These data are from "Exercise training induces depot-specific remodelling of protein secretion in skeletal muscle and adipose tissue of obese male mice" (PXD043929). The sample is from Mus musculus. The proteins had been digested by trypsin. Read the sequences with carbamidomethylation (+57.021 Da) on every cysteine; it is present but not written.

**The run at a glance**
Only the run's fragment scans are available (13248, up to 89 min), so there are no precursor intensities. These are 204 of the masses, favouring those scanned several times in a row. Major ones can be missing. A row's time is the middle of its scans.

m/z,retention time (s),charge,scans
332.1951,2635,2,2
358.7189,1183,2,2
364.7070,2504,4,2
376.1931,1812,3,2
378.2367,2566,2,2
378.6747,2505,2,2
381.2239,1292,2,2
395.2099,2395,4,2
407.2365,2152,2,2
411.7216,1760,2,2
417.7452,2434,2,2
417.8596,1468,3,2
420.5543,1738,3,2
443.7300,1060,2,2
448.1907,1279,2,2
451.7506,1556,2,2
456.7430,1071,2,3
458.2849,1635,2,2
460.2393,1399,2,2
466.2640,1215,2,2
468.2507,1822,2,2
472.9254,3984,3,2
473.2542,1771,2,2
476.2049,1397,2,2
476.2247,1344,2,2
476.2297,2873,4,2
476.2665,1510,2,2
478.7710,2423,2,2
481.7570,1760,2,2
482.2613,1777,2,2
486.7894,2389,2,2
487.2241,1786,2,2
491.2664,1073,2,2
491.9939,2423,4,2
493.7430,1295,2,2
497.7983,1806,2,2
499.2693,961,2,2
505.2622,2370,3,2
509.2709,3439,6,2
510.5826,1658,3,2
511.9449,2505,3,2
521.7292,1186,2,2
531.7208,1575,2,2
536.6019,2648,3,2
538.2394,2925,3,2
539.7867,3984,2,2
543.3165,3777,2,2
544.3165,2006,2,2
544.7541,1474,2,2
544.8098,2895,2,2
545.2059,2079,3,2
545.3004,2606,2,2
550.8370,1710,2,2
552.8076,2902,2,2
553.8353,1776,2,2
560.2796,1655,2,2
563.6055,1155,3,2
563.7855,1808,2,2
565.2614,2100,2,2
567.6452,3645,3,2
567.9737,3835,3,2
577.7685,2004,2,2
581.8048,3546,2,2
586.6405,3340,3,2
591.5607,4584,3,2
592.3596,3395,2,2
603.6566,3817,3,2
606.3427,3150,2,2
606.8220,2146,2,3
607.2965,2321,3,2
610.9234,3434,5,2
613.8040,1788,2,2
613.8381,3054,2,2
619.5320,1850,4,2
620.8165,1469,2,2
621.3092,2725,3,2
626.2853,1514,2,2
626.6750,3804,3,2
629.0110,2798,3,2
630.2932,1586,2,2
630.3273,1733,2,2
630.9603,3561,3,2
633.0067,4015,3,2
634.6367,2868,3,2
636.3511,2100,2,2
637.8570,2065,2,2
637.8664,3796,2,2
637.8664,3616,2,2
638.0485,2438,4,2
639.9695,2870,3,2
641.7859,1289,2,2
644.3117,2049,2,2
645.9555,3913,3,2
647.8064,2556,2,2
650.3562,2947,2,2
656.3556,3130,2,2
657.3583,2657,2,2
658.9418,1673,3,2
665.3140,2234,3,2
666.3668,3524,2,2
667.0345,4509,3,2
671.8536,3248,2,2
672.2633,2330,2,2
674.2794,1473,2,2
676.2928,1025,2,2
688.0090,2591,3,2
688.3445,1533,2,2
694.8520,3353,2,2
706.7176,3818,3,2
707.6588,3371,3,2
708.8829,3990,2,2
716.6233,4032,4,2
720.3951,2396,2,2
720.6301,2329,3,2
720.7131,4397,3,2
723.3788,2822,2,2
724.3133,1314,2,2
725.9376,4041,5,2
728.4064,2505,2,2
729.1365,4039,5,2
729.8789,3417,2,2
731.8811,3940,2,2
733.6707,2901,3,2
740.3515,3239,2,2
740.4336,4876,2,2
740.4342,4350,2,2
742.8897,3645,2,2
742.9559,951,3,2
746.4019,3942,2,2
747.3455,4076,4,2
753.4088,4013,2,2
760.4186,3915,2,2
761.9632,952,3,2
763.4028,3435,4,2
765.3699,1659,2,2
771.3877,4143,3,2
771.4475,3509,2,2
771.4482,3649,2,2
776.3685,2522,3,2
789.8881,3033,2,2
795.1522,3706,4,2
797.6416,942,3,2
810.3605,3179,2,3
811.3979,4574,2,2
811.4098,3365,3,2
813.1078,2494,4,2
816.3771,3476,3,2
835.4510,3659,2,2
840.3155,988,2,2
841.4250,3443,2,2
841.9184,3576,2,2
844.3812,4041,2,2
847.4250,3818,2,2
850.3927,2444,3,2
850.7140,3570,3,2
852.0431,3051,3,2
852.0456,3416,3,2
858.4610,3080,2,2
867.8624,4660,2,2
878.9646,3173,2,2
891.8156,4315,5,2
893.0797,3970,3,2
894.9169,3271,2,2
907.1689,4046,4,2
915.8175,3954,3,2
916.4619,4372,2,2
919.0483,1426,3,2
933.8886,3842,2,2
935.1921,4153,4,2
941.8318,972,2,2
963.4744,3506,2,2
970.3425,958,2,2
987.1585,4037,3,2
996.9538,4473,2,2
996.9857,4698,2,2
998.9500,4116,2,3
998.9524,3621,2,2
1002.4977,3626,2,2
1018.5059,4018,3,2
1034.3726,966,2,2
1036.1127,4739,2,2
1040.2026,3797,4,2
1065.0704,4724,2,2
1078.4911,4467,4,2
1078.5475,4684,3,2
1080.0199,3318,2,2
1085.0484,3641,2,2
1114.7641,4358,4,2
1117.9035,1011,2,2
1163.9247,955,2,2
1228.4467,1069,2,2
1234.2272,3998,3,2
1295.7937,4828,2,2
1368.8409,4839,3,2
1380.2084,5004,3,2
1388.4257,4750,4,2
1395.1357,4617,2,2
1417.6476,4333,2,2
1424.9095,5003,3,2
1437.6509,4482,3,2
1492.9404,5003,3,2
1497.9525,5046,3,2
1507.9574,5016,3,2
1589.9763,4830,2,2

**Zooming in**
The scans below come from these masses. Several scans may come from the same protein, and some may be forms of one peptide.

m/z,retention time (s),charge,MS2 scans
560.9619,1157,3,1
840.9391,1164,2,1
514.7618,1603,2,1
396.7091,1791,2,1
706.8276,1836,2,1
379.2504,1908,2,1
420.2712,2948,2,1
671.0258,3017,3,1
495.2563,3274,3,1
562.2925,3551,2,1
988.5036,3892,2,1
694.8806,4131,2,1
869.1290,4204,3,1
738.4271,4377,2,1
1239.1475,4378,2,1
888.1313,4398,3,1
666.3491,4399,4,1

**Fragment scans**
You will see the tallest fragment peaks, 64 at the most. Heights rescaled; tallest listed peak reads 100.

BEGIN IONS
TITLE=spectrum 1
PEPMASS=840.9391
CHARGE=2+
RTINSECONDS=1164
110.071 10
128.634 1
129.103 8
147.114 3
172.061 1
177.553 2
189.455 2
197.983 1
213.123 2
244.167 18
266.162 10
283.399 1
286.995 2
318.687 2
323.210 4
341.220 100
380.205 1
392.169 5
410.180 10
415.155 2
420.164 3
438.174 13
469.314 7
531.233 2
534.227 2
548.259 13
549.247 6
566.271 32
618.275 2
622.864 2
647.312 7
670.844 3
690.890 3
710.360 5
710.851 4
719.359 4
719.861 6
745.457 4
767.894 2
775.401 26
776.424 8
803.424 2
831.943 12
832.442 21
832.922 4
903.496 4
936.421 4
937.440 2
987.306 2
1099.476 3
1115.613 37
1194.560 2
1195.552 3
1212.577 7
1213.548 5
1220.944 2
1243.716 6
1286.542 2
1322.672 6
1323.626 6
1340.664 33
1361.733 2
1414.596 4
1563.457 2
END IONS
Fragment matches: y1 +K 147.114, y2 +P 244.167, y3 +P 341.220, y4 +K 469.314, y6 +YL 745.457, y10 1115.613, y11 +K 1243.716, y12^2+ +H 690.890, y14^2+ +GN 776.424, b4 438.174, b5 +K 566.271, b9 936.421, b10 +Y 1099.476, b11 +L 1212.577, b12 +K 1340.664, b12^2+ 670.844, b13^2+ +P 719.359, b14^2+ +P 767.894, y1-H2O 129.103, y3-H2O 323.210, b4-H2O 420.164, b5-H2O 548.259, b5-NH3 549.247, b11-H2O 1194.560, b11-NH3 1195.552, b12-H2O 1322.672, b12-NH3 1323.626, b13-H2O^2+ 710.360, b13-NH3^2+ 710.851, a4 410.180, prec-H2O^2+ 831.943, prec-NH3^2+ 832.442, internal HK 266.162, internal NHK 380.205, immonium H 110.071, b13^2+ isotope 719.861
Match: EGNHKPGTDYLKPPK (99%)

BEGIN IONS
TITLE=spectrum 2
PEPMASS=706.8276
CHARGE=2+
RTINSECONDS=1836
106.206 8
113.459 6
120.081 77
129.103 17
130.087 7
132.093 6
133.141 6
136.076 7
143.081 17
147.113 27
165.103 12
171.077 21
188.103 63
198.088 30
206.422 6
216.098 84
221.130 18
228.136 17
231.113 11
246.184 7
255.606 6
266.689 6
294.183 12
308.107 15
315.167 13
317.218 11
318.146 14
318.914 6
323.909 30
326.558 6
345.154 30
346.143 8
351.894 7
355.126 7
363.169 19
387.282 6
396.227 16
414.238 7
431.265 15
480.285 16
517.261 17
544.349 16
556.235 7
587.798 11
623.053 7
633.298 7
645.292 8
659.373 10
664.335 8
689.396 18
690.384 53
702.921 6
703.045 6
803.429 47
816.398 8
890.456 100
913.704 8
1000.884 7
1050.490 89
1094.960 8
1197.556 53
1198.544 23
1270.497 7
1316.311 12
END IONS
Fragment matches: y1 +K 147.113, y2 +V 246.184, y3 +A 317.218, y4 +N 431.265, y5 +L 544.349, y6 +D 659.373, y8 +GS 803.429, y9 +S 890.456, y10 +C 1050.490, y11 +F 1197.556, b2 +NT 216.098, b3 +F 363.169, y1-H2O 129.103, y1-NH3 130.087, y4-NH3 414.238, b2-H2O 198.088, b3-H2O 345.154, b3-NH3 346.143, a2 188.103, internal LN 228.136, internal FC 308.107, immonium F 120.081
Match: NTFCSGSDLNAVK (99%)

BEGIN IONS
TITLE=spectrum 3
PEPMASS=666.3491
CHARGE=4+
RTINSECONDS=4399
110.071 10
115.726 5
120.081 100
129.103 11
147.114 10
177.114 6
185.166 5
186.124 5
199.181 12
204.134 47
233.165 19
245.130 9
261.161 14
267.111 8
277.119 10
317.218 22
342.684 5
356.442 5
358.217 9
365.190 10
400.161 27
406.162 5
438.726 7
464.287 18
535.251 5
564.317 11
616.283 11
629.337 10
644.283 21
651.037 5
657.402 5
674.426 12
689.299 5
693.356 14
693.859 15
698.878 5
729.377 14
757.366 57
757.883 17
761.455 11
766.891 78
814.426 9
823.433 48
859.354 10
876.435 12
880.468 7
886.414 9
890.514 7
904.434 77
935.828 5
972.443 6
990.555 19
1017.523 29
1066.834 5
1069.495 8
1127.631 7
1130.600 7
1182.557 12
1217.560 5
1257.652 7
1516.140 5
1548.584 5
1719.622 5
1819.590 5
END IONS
Fragment matches: y1 +K 147.114, y2 +G 204.134, y3 +L 317.218, y4 +F 464.287, y6 +PI 674.426, y7 +S 761.455, y9 +TQ 990.555, y10 +H 1127.631, y10^2+ 564.317, y12^2+ +EE 693.356, y13^2+ +F 766.891, y14^2+ +I 823.433, b3 +FDH 400.161, b5 +PF 644.283, b6 +L 757.366, b7 +F 904.434, b8 +I 1017.523, b9 +I 1130.600, y1-H2O 129.103, y2-H2O 186.124, y6-NH3 657.402, y13-H2O^2+ 757.883, y14-H2O^2+ 814.426, a6 729.377, a7 876.435, internal FL-CO 233.165, internal PF 245.130, internal FL 261.161, internal EH 267.111, internal FE 277.119, internal FEE 406.162, immonium H 110.071, immonium F 120.081, y12^2+ isotope 693.859
Match: FDHPFLFIIFEEHTQSPIFLGK (99%)

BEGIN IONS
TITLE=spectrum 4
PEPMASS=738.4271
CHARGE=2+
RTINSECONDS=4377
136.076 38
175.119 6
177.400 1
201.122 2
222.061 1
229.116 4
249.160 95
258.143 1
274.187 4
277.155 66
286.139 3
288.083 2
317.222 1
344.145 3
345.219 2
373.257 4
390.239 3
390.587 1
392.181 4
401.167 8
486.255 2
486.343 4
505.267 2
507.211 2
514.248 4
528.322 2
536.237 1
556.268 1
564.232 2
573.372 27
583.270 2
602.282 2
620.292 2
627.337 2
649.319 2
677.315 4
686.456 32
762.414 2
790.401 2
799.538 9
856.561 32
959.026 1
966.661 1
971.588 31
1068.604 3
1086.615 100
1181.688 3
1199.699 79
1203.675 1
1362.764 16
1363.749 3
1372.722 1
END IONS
Fragment matches: y1 +R 175.119, y2 +V 274.187, y3 +V 373.257, y4 +L 486.343, y5 +S 573.372, y6 +I 686.456, y7 +L 799.538, y8 +G 856.561, y9 +D 971.588, y10 +D 1086.615, y11 +I 1199.699, y12 +Y 1362.764, b2 +IY 277.155, b3 +I 390.239, b4 +D 505.267, b5 +D 620.292, b6 +G 677.315, b7 +L 790.401, y10-H2O 1068.604, y11-H2O 1181.688, b5-H2O 602.282, a2 249.160, a6 649.319, internal IS 201.122, internal ID 229.116, internal DGL 286.139, internal DDG 288.083, internal IDD 344.145, internal YID 392.181, internal IDDG 401.167, internal YIDD 507.211, immonium Y 136.076
Match: IYIDDGLISLVVR (99%)

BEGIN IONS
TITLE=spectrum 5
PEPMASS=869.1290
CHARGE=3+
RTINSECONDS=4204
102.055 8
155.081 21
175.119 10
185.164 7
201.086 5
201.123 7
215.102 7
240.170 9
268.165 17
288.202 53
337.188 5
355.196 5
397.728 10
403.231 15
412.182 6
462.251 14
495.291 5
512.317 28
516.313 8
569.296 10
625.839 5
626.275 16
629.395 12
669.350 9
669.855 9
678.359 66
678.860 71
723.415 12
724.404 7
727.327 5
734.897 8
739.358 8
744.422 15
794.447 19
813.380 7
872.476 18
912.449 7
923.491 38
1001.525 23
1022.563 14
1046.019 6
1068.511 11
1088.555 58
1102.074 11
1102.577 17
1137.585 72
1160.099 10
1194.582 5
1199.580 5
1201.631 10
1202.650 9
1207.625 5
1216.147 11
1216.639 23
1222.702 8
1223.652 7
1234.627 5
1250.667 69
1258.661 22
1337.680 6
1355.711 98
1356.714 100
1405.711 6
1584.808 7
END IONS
Fragment matches: y1 +R 175.119, y2 +L 288.202, y3 +D 403.231, y4 +L 516.313, y5 +L 629.395, y6 +D 744.422, y7 +Q 872.476, y8 +E 1001.525, y9 +S 1088.555, y10 +L 1201.631, y11 +G 1258.661, y12 +P 1355.711, y12^2+ 678.359, y13^2+ +L 734.897, b5 512.317, b7 +PN 723.415, b8 +A 794.447, b8^2+ 397.728, b9 +E 923.491, b9^2+ 462.251, b10 +V 1022.563, b11 +D 1137.585, b11^2+ 569.296, b12 +L 1250.667, b12^2+ 625.839, b21^2+ 1102.074, b23^2+ +DL 1216.147, y12-H2O^2+ 669.350, b3-NH3 268.165, b5-NH3 495.291, b23-NH3^2+ 1207.625, internal PG 155.081, internal AE 201.086, internal LS 201.123, internal VD 215.102, internal PGLS 355.196, internal PNAE 412.182, internal PNAEVD 626.275, immonium E 102.055, y12-H2O^2+ isotope 669.855, y12^2+ isotope 678.860, b21^2+ isotope 1102.577, b23^2+ isotope 1216.639, y12 isotope 1356.714
Match: KGVNLPNAEVDLPGLSEQDLLDLR (99%)

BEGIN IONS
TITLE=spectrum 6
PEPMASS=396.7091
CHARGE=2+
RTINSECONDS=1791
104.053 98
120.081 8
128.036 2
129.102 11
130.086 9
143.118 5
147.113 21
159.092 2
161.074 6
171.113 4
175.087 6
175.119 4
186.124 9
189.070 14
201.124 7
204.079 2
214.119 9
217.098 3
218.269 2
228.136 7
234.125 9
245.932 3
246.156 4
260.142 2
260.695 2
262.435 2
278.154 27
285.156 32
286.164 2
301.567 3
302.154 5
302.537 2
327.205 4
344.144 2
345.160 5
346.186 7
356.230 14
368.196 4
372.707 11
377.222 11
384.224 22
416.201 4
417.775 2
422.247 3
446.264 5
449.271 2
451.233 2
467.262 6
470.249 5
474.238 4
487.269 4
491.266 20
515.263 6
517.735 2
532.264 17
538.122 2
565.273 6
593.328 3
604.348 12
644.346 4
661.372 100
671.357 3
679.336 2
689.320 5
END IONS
Fragment matches: y1 +K 147.113, y2 +M 278.154, y3 +V 377.222, y4 +N 491.266, y5 +I 604.348, y6 +G 661.372, b2 +MG 189.070, b3 +I 302.154, b4 +N 416.201, b5 +V 515.263, y1-H2O 129.102, y1-NH3 130.086, y2-H2O 260.142, y4-NH3 474.238, y6-NH3 644.346, a2 161.074, a5 487.269, internal GI-CO 143.118, internal GI 171.113, internal NV-CO 186.124, internal NV 214.119, internal IN 228.136, internal GIN 285.156, internal INV 327.205, internal NVM 345.160, internal GINV 384.224, immonium M 104.053
Match: MGINVMK (99%)

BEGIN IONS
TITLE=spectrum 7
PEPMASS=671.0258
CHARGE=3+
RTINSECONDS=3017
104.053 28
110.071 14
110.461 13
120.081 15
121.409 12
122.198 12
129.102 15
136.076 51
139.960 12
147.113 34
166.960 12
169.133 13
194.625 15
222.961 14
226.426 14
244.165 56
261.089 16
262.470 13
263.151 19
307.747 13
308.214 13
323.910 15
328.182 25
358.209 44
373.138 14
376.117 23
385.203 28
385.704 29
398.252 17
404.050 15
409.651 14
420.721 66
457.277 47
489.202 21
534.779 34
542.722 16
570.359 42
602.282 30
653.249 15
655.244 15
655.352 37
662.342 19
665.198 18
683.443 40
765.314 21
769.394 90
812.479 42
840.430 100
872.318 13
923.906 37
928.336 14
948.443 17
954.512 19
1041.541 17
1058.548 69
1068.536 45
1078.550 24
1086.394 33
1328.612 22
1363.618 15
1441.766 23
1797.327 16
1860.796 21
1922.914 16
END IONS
Fragment matches: y1 +K 147.113, y2 +P 244.165, y3 +N 358.209, y4 +V 457.277, y5 +I 570.359, y6 +I 683.443, y7 +E 812.479, y9 +DM 1058.548, b3 +RLQ 398.252, b5 +EQ 655.352, b5^2+ 328.182, b6 +N 769.394, b6^2+ 385.203, b7 +A 840.430, b7^2+ 420.721, b9 +ID 1068.536, b9^2+ 534.779, b11 +ME 1328.612, y1-H2O 129.102, y9-NH3 1041.541, internal ME 261.089, internal DME 376.117, internal IDME 489.202, immonium M 104.053
Match: RLQEQNAIDMEIIVNPK (99%)

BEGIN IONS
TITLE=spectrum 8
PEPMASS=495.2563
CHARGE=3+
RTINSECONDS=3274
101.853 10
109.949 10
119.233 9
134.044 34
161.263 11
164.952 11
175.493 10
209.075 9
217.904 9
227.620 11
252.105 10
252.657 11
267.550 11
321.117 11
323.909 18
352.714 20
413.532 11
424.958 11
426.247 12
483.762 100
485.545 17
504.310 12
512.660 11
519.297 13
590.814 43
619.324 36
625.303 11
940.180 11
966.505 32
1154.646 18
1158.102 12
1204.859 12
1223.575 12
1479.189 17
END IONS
Fragment matches: y1 +D 134.044, b4 504.310, b4^2+ 252.657, b6^2+ +LS 352.714, b7^2+ +F 426.247, b8 +D 966.505, b8^2+ 483.762, b10^2+ +VD 590.814, b11^2+ +G 619.324
Match: RPIHLSFDVDGLD (99%)

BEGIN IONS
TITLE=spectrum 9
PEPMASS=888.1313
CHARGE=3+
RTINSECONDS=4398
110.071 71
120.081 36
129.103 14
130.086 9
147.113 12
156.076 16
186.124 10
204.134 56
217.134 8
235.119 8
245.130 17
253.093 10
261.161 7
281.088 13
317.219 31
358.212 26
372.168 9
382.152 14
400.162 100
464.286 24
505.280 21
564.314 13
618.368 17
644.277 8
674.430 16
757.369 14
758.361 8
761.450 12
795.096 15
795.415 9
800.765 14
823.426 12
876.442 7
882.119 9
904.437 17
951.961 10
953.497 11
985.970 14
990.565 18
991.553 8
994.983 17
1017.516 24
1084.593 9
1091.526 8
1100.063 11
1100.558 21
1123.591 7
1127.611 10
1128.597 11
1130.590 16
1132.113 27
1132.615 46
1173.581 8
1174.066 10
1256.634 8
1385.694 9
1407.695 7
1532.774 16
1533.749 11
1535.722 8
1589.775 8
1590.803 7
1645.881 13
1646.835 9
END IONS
Same neutral mass as scan 3, in a different charge state and at about the same time. Recurring here: that scan's y3, y4, y6, y7, y9, y10, y10^2+ and y14^2+.
Fragment matches: y1 +K 147.113, y2 +G 204.134, y3 +L 317.219, y4 +F 464.286, y6 +PI 674.430, y7 +S 761.450, y9 +TQ 990.565, y10 +H 1127.611, y10^2+ 564.314, y12 +EE 1385.694, y13 +F 1532.774, y14 +I 1645.881, y14^2+ 823.426, y16^2+ +FI 953.497, y19^2+ +PFL 1132.113, y20^3+ +H 800.765, b3 +FDH 400.162, b5 +PF 644.277, b6 +L 757.369, b7 +F 904.437, b8 +I 1017.516, b9 +I 1130.590, b16^2+ 994.983, b18^2+ +PI 1100.063, b19^2+ +F 1173.581, y1-H2O 129.103, y1-NH3 130.086, y2-H2O 186.124, y19-NH3^2+ 1123.591, b3-H2O 382.152, b16-H2O^2+ 985.970, b18-NH3^2+ 1091.526, a3 372.168, a7 876.442, prec-H2O^3+ 882.119, internal PF-CO 217.134, internal HP 235.119, internal PF 245.130, internal DH 253.093, internal FL 261.161, internal PFL 358.212, internal PFLF 505.280, internal PFLFI 618.368, immonium H 110.071, immonium F 120.081, b18^2+ isotope 1100.558, y19^2+ isotope 1132.615
Match: FDHPFLFIIFEEHTQSPIFLGK (99%)

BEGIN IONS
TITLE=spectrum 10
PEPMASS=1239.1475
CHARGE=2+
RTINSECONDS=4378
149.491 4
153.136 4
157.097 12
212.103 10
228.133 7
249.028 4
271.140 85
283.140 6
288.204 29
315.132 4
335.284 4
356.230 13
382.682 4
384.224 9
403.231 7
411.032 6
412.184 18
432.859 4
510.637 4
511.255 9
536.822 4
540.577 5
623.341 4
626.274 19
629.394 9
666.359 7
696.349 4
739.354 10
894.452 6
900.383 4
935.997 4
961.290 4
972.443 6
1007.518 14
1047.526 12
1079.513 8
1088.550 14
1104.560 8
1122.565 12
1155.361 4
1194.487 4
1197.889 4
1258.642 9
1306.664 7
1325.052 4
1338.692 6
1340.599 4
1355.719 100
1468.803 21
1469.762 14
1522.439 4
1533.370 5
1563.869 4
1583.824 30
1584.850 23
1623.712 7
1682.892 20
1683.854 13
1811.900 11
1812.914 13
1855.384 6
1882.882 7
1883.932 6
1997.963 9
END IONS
Compared with scan 5, this peptide measures about 128.08 Da lighter. The peaks in common include scan 5's y2, y3, y5, y9, y11 and y12. Shifted by that mass: scan 5's b5 to 384.224 (b4 here), b8 to 666.359 (b7 here), b12 to 1122.565 (b11 here).
Fragment matches: y2 +LR 288.204, y3 +D 403.231, y5 +LL 629.394, y9 1088.550, y11 +GL 1258.642, y12 +P 1355.719, y13 +L 1468.803, y14 +D 1583.824, y15 +V 1682.892, y19^2+ 1047.526, b2 +GV 157.097, b3 +N 271.140, b4 +L 384.224, b7 +PNA 666.359, b9 +EV 894.452, b11 +DL 1122.565, y12-NH3 1338.692, b11-H2O 1104.560, a4 356.230, internal PN 212.103, internal NL 228.133, internal PNA 283.140, internal NAE 315.132, internal PNAE 412.184, internal PNAEVD 626.274
Match: GVNLPNAEVDLPGLSEQDLLDLR (99%)

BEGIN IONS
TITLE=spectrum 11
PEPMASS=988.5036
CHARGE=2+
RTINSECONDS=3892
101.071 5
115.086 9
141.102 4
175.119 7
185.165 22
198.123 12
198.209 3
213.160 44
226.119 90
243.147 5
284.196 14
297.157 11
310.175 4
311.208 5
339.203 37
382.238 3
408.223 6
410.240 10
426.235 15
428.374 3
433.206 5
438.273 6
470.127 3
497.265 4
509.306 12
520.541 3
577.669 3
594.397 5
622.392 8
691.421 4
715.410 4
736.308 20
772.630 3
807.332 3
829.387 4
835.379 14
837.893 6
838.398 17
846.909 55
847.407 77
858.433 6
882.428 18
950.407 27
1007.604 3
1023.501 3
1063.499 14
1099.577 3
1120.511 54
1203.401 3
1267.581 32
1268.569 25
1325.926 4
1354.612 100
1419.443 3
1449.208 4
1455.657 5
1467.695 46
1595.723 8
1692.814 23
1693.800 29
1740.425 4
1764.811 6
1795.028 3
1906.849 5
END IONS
Fragment matches: y1 +R 175.119, y3 +EE 433.206, y6 +SSE 736.308, y7 +V 835.379, y8 +D 950.407, y9 +L 1063.499, y10 +G 1120.511, y11 +F 1267.581, y12 +S 1354.612, y13 +I 1467.695, y15 +PQ 1692.814, y15^2+ 846.909, y16^2+ +A 882.428, b2 +VL 213.160, b3 +A 284.196, b5 +PQ 509.306, b6 +I 622.392, y15-H2O^2+ 837.893, y15-NH3^2+ 838.398, b7-H2O 691.421, a2 185.165, a6 594.397, internal PQ-CO 198.123, internal PQ 226.119, internal APQ 297.157, internal PQI 339.203, internal LAPQ 410.240, internal PQIS 426.235, immonium Q 101.071, y15^2+ isotope 847.407
Match: VLAPQISFGLDVSSEEER (99%)

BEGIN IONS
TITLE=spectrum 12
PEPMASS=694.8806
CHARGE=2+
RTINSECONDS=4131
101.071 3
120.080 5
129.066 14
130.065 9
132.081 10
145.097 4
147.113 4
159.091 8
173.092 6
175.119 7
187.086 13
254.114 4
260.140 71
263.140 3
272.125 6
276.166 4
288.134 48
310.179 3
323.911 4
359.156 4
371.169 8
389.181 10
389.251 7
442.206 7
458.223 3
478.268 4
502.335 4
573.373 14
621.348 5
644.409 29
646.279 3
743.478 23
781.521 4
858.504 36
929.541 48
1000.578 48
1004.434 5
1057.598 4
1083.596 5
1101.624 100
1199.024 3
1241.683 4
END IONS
Fragment matches: y1 +R 175.119, y2 +T 276.166, y3 +I 389.251, y4 +I 502.335, y5 +A 573.373, y6 +A 644.409, y7 +V 743.478, y8 +D 858.504, y9 +A 929.541, y10 +A 1000.578, y11 +T 1101.624, b2 +TW 288.134, b3 +T 389.181, b6 +AAD 646.279, b3-H2O 371.169, b4-H2O 442.206, a2 260.140, internal TA-CO 145.097, internal TA 173.092, internal TAAD 359.156, immonium W 159.091
Match: TWTAADVAAIITR (99%)

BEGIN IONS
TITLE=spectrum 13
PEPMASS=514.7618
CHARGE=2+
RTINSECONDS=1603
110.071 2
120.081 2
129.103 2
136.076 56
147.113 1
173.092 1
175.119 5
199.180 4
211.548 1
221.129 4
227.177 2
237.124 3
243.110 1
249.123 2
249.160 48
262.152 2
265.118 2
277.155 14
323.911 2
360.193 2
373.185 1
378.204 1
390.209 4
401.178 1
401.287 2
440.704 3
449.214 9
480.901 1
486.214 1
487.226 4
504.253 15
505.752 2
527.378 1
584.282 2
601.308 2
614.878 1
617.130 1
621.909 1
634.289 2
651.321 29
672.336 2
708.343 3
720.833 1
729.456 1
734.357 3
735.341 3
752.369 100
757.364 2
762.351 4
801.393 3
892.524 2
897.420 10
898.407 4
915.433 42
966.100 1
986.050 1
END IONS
Fragment matches: y1 +R 175.119, y2 +S 262.152, y3 +Q 390.209, y4 +N 504.253, y5 +F 651.321, y6 +T 752.369, y7 +Y 915.433, b2 +IY 277.155, b3 +T 378.204, y3-NH3 373.185, y4-NH3 487.226, y5-NH3 634.289, y6-H2O 734.357, y6-NH3 735.341, y7-H2O 897.420, y7-NH3 898.407, y7-H2O^2+ 449.214, b3-H2O 360.193, a2 249.160, prec-H2O^2+ 505.752, internal TF-CO 221.129, internal YT-CO 237.124, internal NQ 243.110, internal TF 249.123, internal YT 265.118, immonium F 120.081, immonium Y 136.076
Match: IYTFNQSR (99%)

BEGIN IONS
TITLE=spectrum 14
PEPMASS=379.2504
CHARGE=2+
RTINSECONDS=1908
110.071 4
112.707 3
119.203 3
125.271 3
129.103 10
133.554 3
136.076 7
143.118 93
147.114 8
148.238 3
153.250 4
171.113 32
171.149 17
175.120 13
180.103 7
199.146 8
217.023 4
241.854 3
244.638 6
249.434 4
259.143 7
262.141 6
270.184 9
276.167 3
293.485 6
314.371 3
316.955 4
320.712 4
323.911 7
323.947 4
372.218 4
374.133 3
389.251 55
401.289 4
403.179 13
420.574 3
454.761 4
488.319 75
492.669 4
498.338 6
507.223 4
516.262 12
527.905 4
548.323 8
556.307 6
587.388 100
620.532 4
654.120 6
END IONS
Fragment matches: y1 +R 175.120, y2 +T 276.167, y3 +L 389.251, y4 +V 488.319, y5 +V 587.388, b2 +GI 171.113, b3 +V 270.184, y2-NH3 259.143, a2 143.118, internal VV-CO 171.149, internal VV 199.146
Match: GIVVLTR (98%)

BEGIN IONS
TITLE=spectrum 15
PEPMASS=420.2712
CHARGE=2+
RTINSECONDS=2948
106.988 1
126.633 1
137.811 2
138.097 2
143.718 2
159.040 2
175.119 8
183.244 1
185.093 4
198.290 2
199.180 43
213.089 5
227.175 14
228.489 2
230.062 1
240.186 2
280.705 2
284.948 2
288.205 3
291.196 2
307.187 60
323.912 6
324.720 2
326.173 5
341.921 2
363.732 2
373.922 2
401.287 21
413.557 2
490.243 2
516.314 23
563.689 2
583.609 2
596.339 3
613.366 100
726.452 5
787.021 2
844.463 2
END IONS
Fragment matches: y1 +R 175.119, y2 +L 288.205, y3 +I 401.287, y4 +D 516.314, y5 +P 613.366, y5^2+ 307.187, y6 +L 726.452, y6^2+ 363.732, b2 +IL 227.175, y5-NH3 596.339, a2 199.180, internal PD-CO 185.093, internal PD 213.089, internal LPD 326.173
Match: ILPDILR (45%); alternatively ILPDIIR (45%); alternatively LLPEVLR (10%)

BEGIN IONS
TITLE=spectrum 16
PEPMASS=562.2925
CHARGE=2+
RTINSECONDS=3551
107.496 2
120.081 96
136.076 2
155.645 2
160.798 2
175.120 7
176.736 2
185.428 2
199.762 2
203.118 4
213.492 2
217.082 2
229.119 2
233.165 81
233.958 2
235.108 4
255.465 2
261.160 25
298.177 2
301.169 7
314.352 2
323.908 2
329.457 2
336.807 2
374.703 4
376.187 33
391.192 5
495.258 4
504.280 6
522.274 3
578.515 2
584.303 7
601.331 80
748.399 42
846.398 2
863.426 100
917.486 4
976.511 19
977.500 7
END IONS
Fragment matches: y1 +R 175.120, y3 +SE 391.192, y4 +L 504.280, y5 +P 601.331, y5^2+ 301.169, y6 +F 748.399, y6^2+ 374.703, y7 +D 863.426, y8 +L 976.511, b2 +FL 261.160, b3 +D 376.187, y5-NH3 584.303, y7-NH3 846.398, a2 233.165, internal SE 217.082, internal LD 229.119, internal PLS 298.177, immonium F 120.081
Match: FLDFPLSER (99%)

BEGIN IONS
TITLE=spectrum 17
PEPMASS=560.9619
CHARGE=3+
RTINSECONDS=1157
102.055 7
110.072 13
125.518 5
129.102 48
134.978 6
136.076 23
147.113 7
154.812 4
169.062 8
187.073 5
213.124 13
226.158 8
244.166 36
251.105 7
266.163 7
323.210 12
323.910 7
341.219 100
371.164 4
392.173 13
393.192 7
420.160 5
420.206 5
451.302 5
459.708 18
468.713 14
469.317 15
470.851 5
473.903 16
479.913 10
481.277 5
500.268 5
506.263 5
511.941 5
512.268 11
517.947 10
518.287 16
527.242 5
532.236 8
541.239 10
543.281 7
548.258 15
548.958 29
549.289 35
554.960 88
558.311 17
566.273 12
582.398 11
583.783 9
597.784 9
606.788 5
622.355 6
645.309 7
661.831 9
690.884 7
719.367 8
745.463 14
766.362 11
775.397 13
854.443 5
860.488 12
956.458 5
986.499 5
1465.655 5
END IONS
The same neutral mass as scan 1, at another charge and at about the same time. The peaks in common include scan 1's b5, b13^2+, y1, y2, y3, y4, y6 and y12^2+.
Fragment matches: y1 +K 147.113, y2 +P 244.166, y3 +P 341.219, y4 +K 469.317, y5 +L 582.398, y6 +Y 745.463, y7 +D 860.488, y8^2+ +T 481.277, y10^2+ +PG 558.311, y11^2+ +K 622.355, y12^2+ +H 690.884, y14^3+ +GN 517.947, b2 +EG 187.073, b5 +NHK 566.273, b9^2+ 468.713, b11^2+ +YL 606.788, b13^2+ +KP 719.367, y1-H2O 129.102, y2-H2O 226.158, y3-H2O 323.210, y4-H2O 451.302, b2-H2O 169.062, b4-H2O 420.160, b5-H2O 548.258, b6-H2O 645.309, b9-H2O^2+ 459.708, b10-H2O^2+ 541.239, b11-H2O^2+ 597.784, b12-H2O^2+ 661.831, a1 102.055, prec-H2O^3+ 554.960, internal HK 266.163, immonium H 110.072, immonium Y 136.076, y14^3+ isotope 518.287
Match: EGNHKPGTDYLKPPK (99%)

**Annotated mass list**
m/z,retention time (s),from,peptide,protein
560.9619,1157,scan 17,EGNHKPGTDYLKPPK,Arg1
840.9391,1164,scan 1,EGNHKPGTDYLKPPK,Arg1
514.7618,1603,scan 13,IYTFNQSR,Ugp2
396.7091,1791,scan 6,MGINVMK,Fabp2
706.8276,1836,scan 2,NTFCSGSDLNAVK,Echdc1
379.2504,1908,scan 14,GIVVLTR,Akr1c14
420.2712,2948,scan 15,ILPDILR (I or L uncertain),Cbs (or a close relative)
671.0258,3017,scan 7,RLQEQNAIDMEIIVNPK,Ugp2
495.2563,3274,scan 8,RPIHLSFDVDGLD,Arg1
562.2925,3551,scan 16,FLDFPLSER,Ces1
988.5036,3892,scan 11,VLAPQISFGLDVSSEEER,Nqo2
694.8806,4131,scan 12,TWTAADVAAIITR,H2-Q10
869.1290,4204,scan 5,KGVNLPNAEVDLPGLSEQDLLDLR,Pklr
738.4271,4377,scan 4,IYIDDGLISLVVR,Pklr
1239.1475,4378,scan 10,GVNLPNAEVDLPGLSEQDLLDLR,Pklr
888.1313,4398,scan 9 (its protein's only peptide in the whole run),FDHPFLFIIFEEHTQSPIFLGK,Serpina1a (rests on one peptide)
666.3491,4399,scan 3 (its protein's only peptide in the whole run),FDHPFLFIIFEEHTQSPIFLGK,Serpina1a (rests on one peptide)

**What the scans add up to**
- Scans 1, 8 and 17: 2 peptides of Arginase-1 (Arg1, Q61176). These scans cover residues 225-237 and 309-323 of its 323 residues.
- Scans 4, 5 and 10: 3 peptides of Pyruvate kinase PKLR (Pklr, P53657). These scans cover residues 217-229 and 250-273 of its 574 residues.
- Scans 7 and 13: 2 peptides of UTP--glucose-1-phosphate uridylyltransferase (Ugp2, Q91ZJ5). These scans cover residues 185-192 and 341-357 of its 508 residues.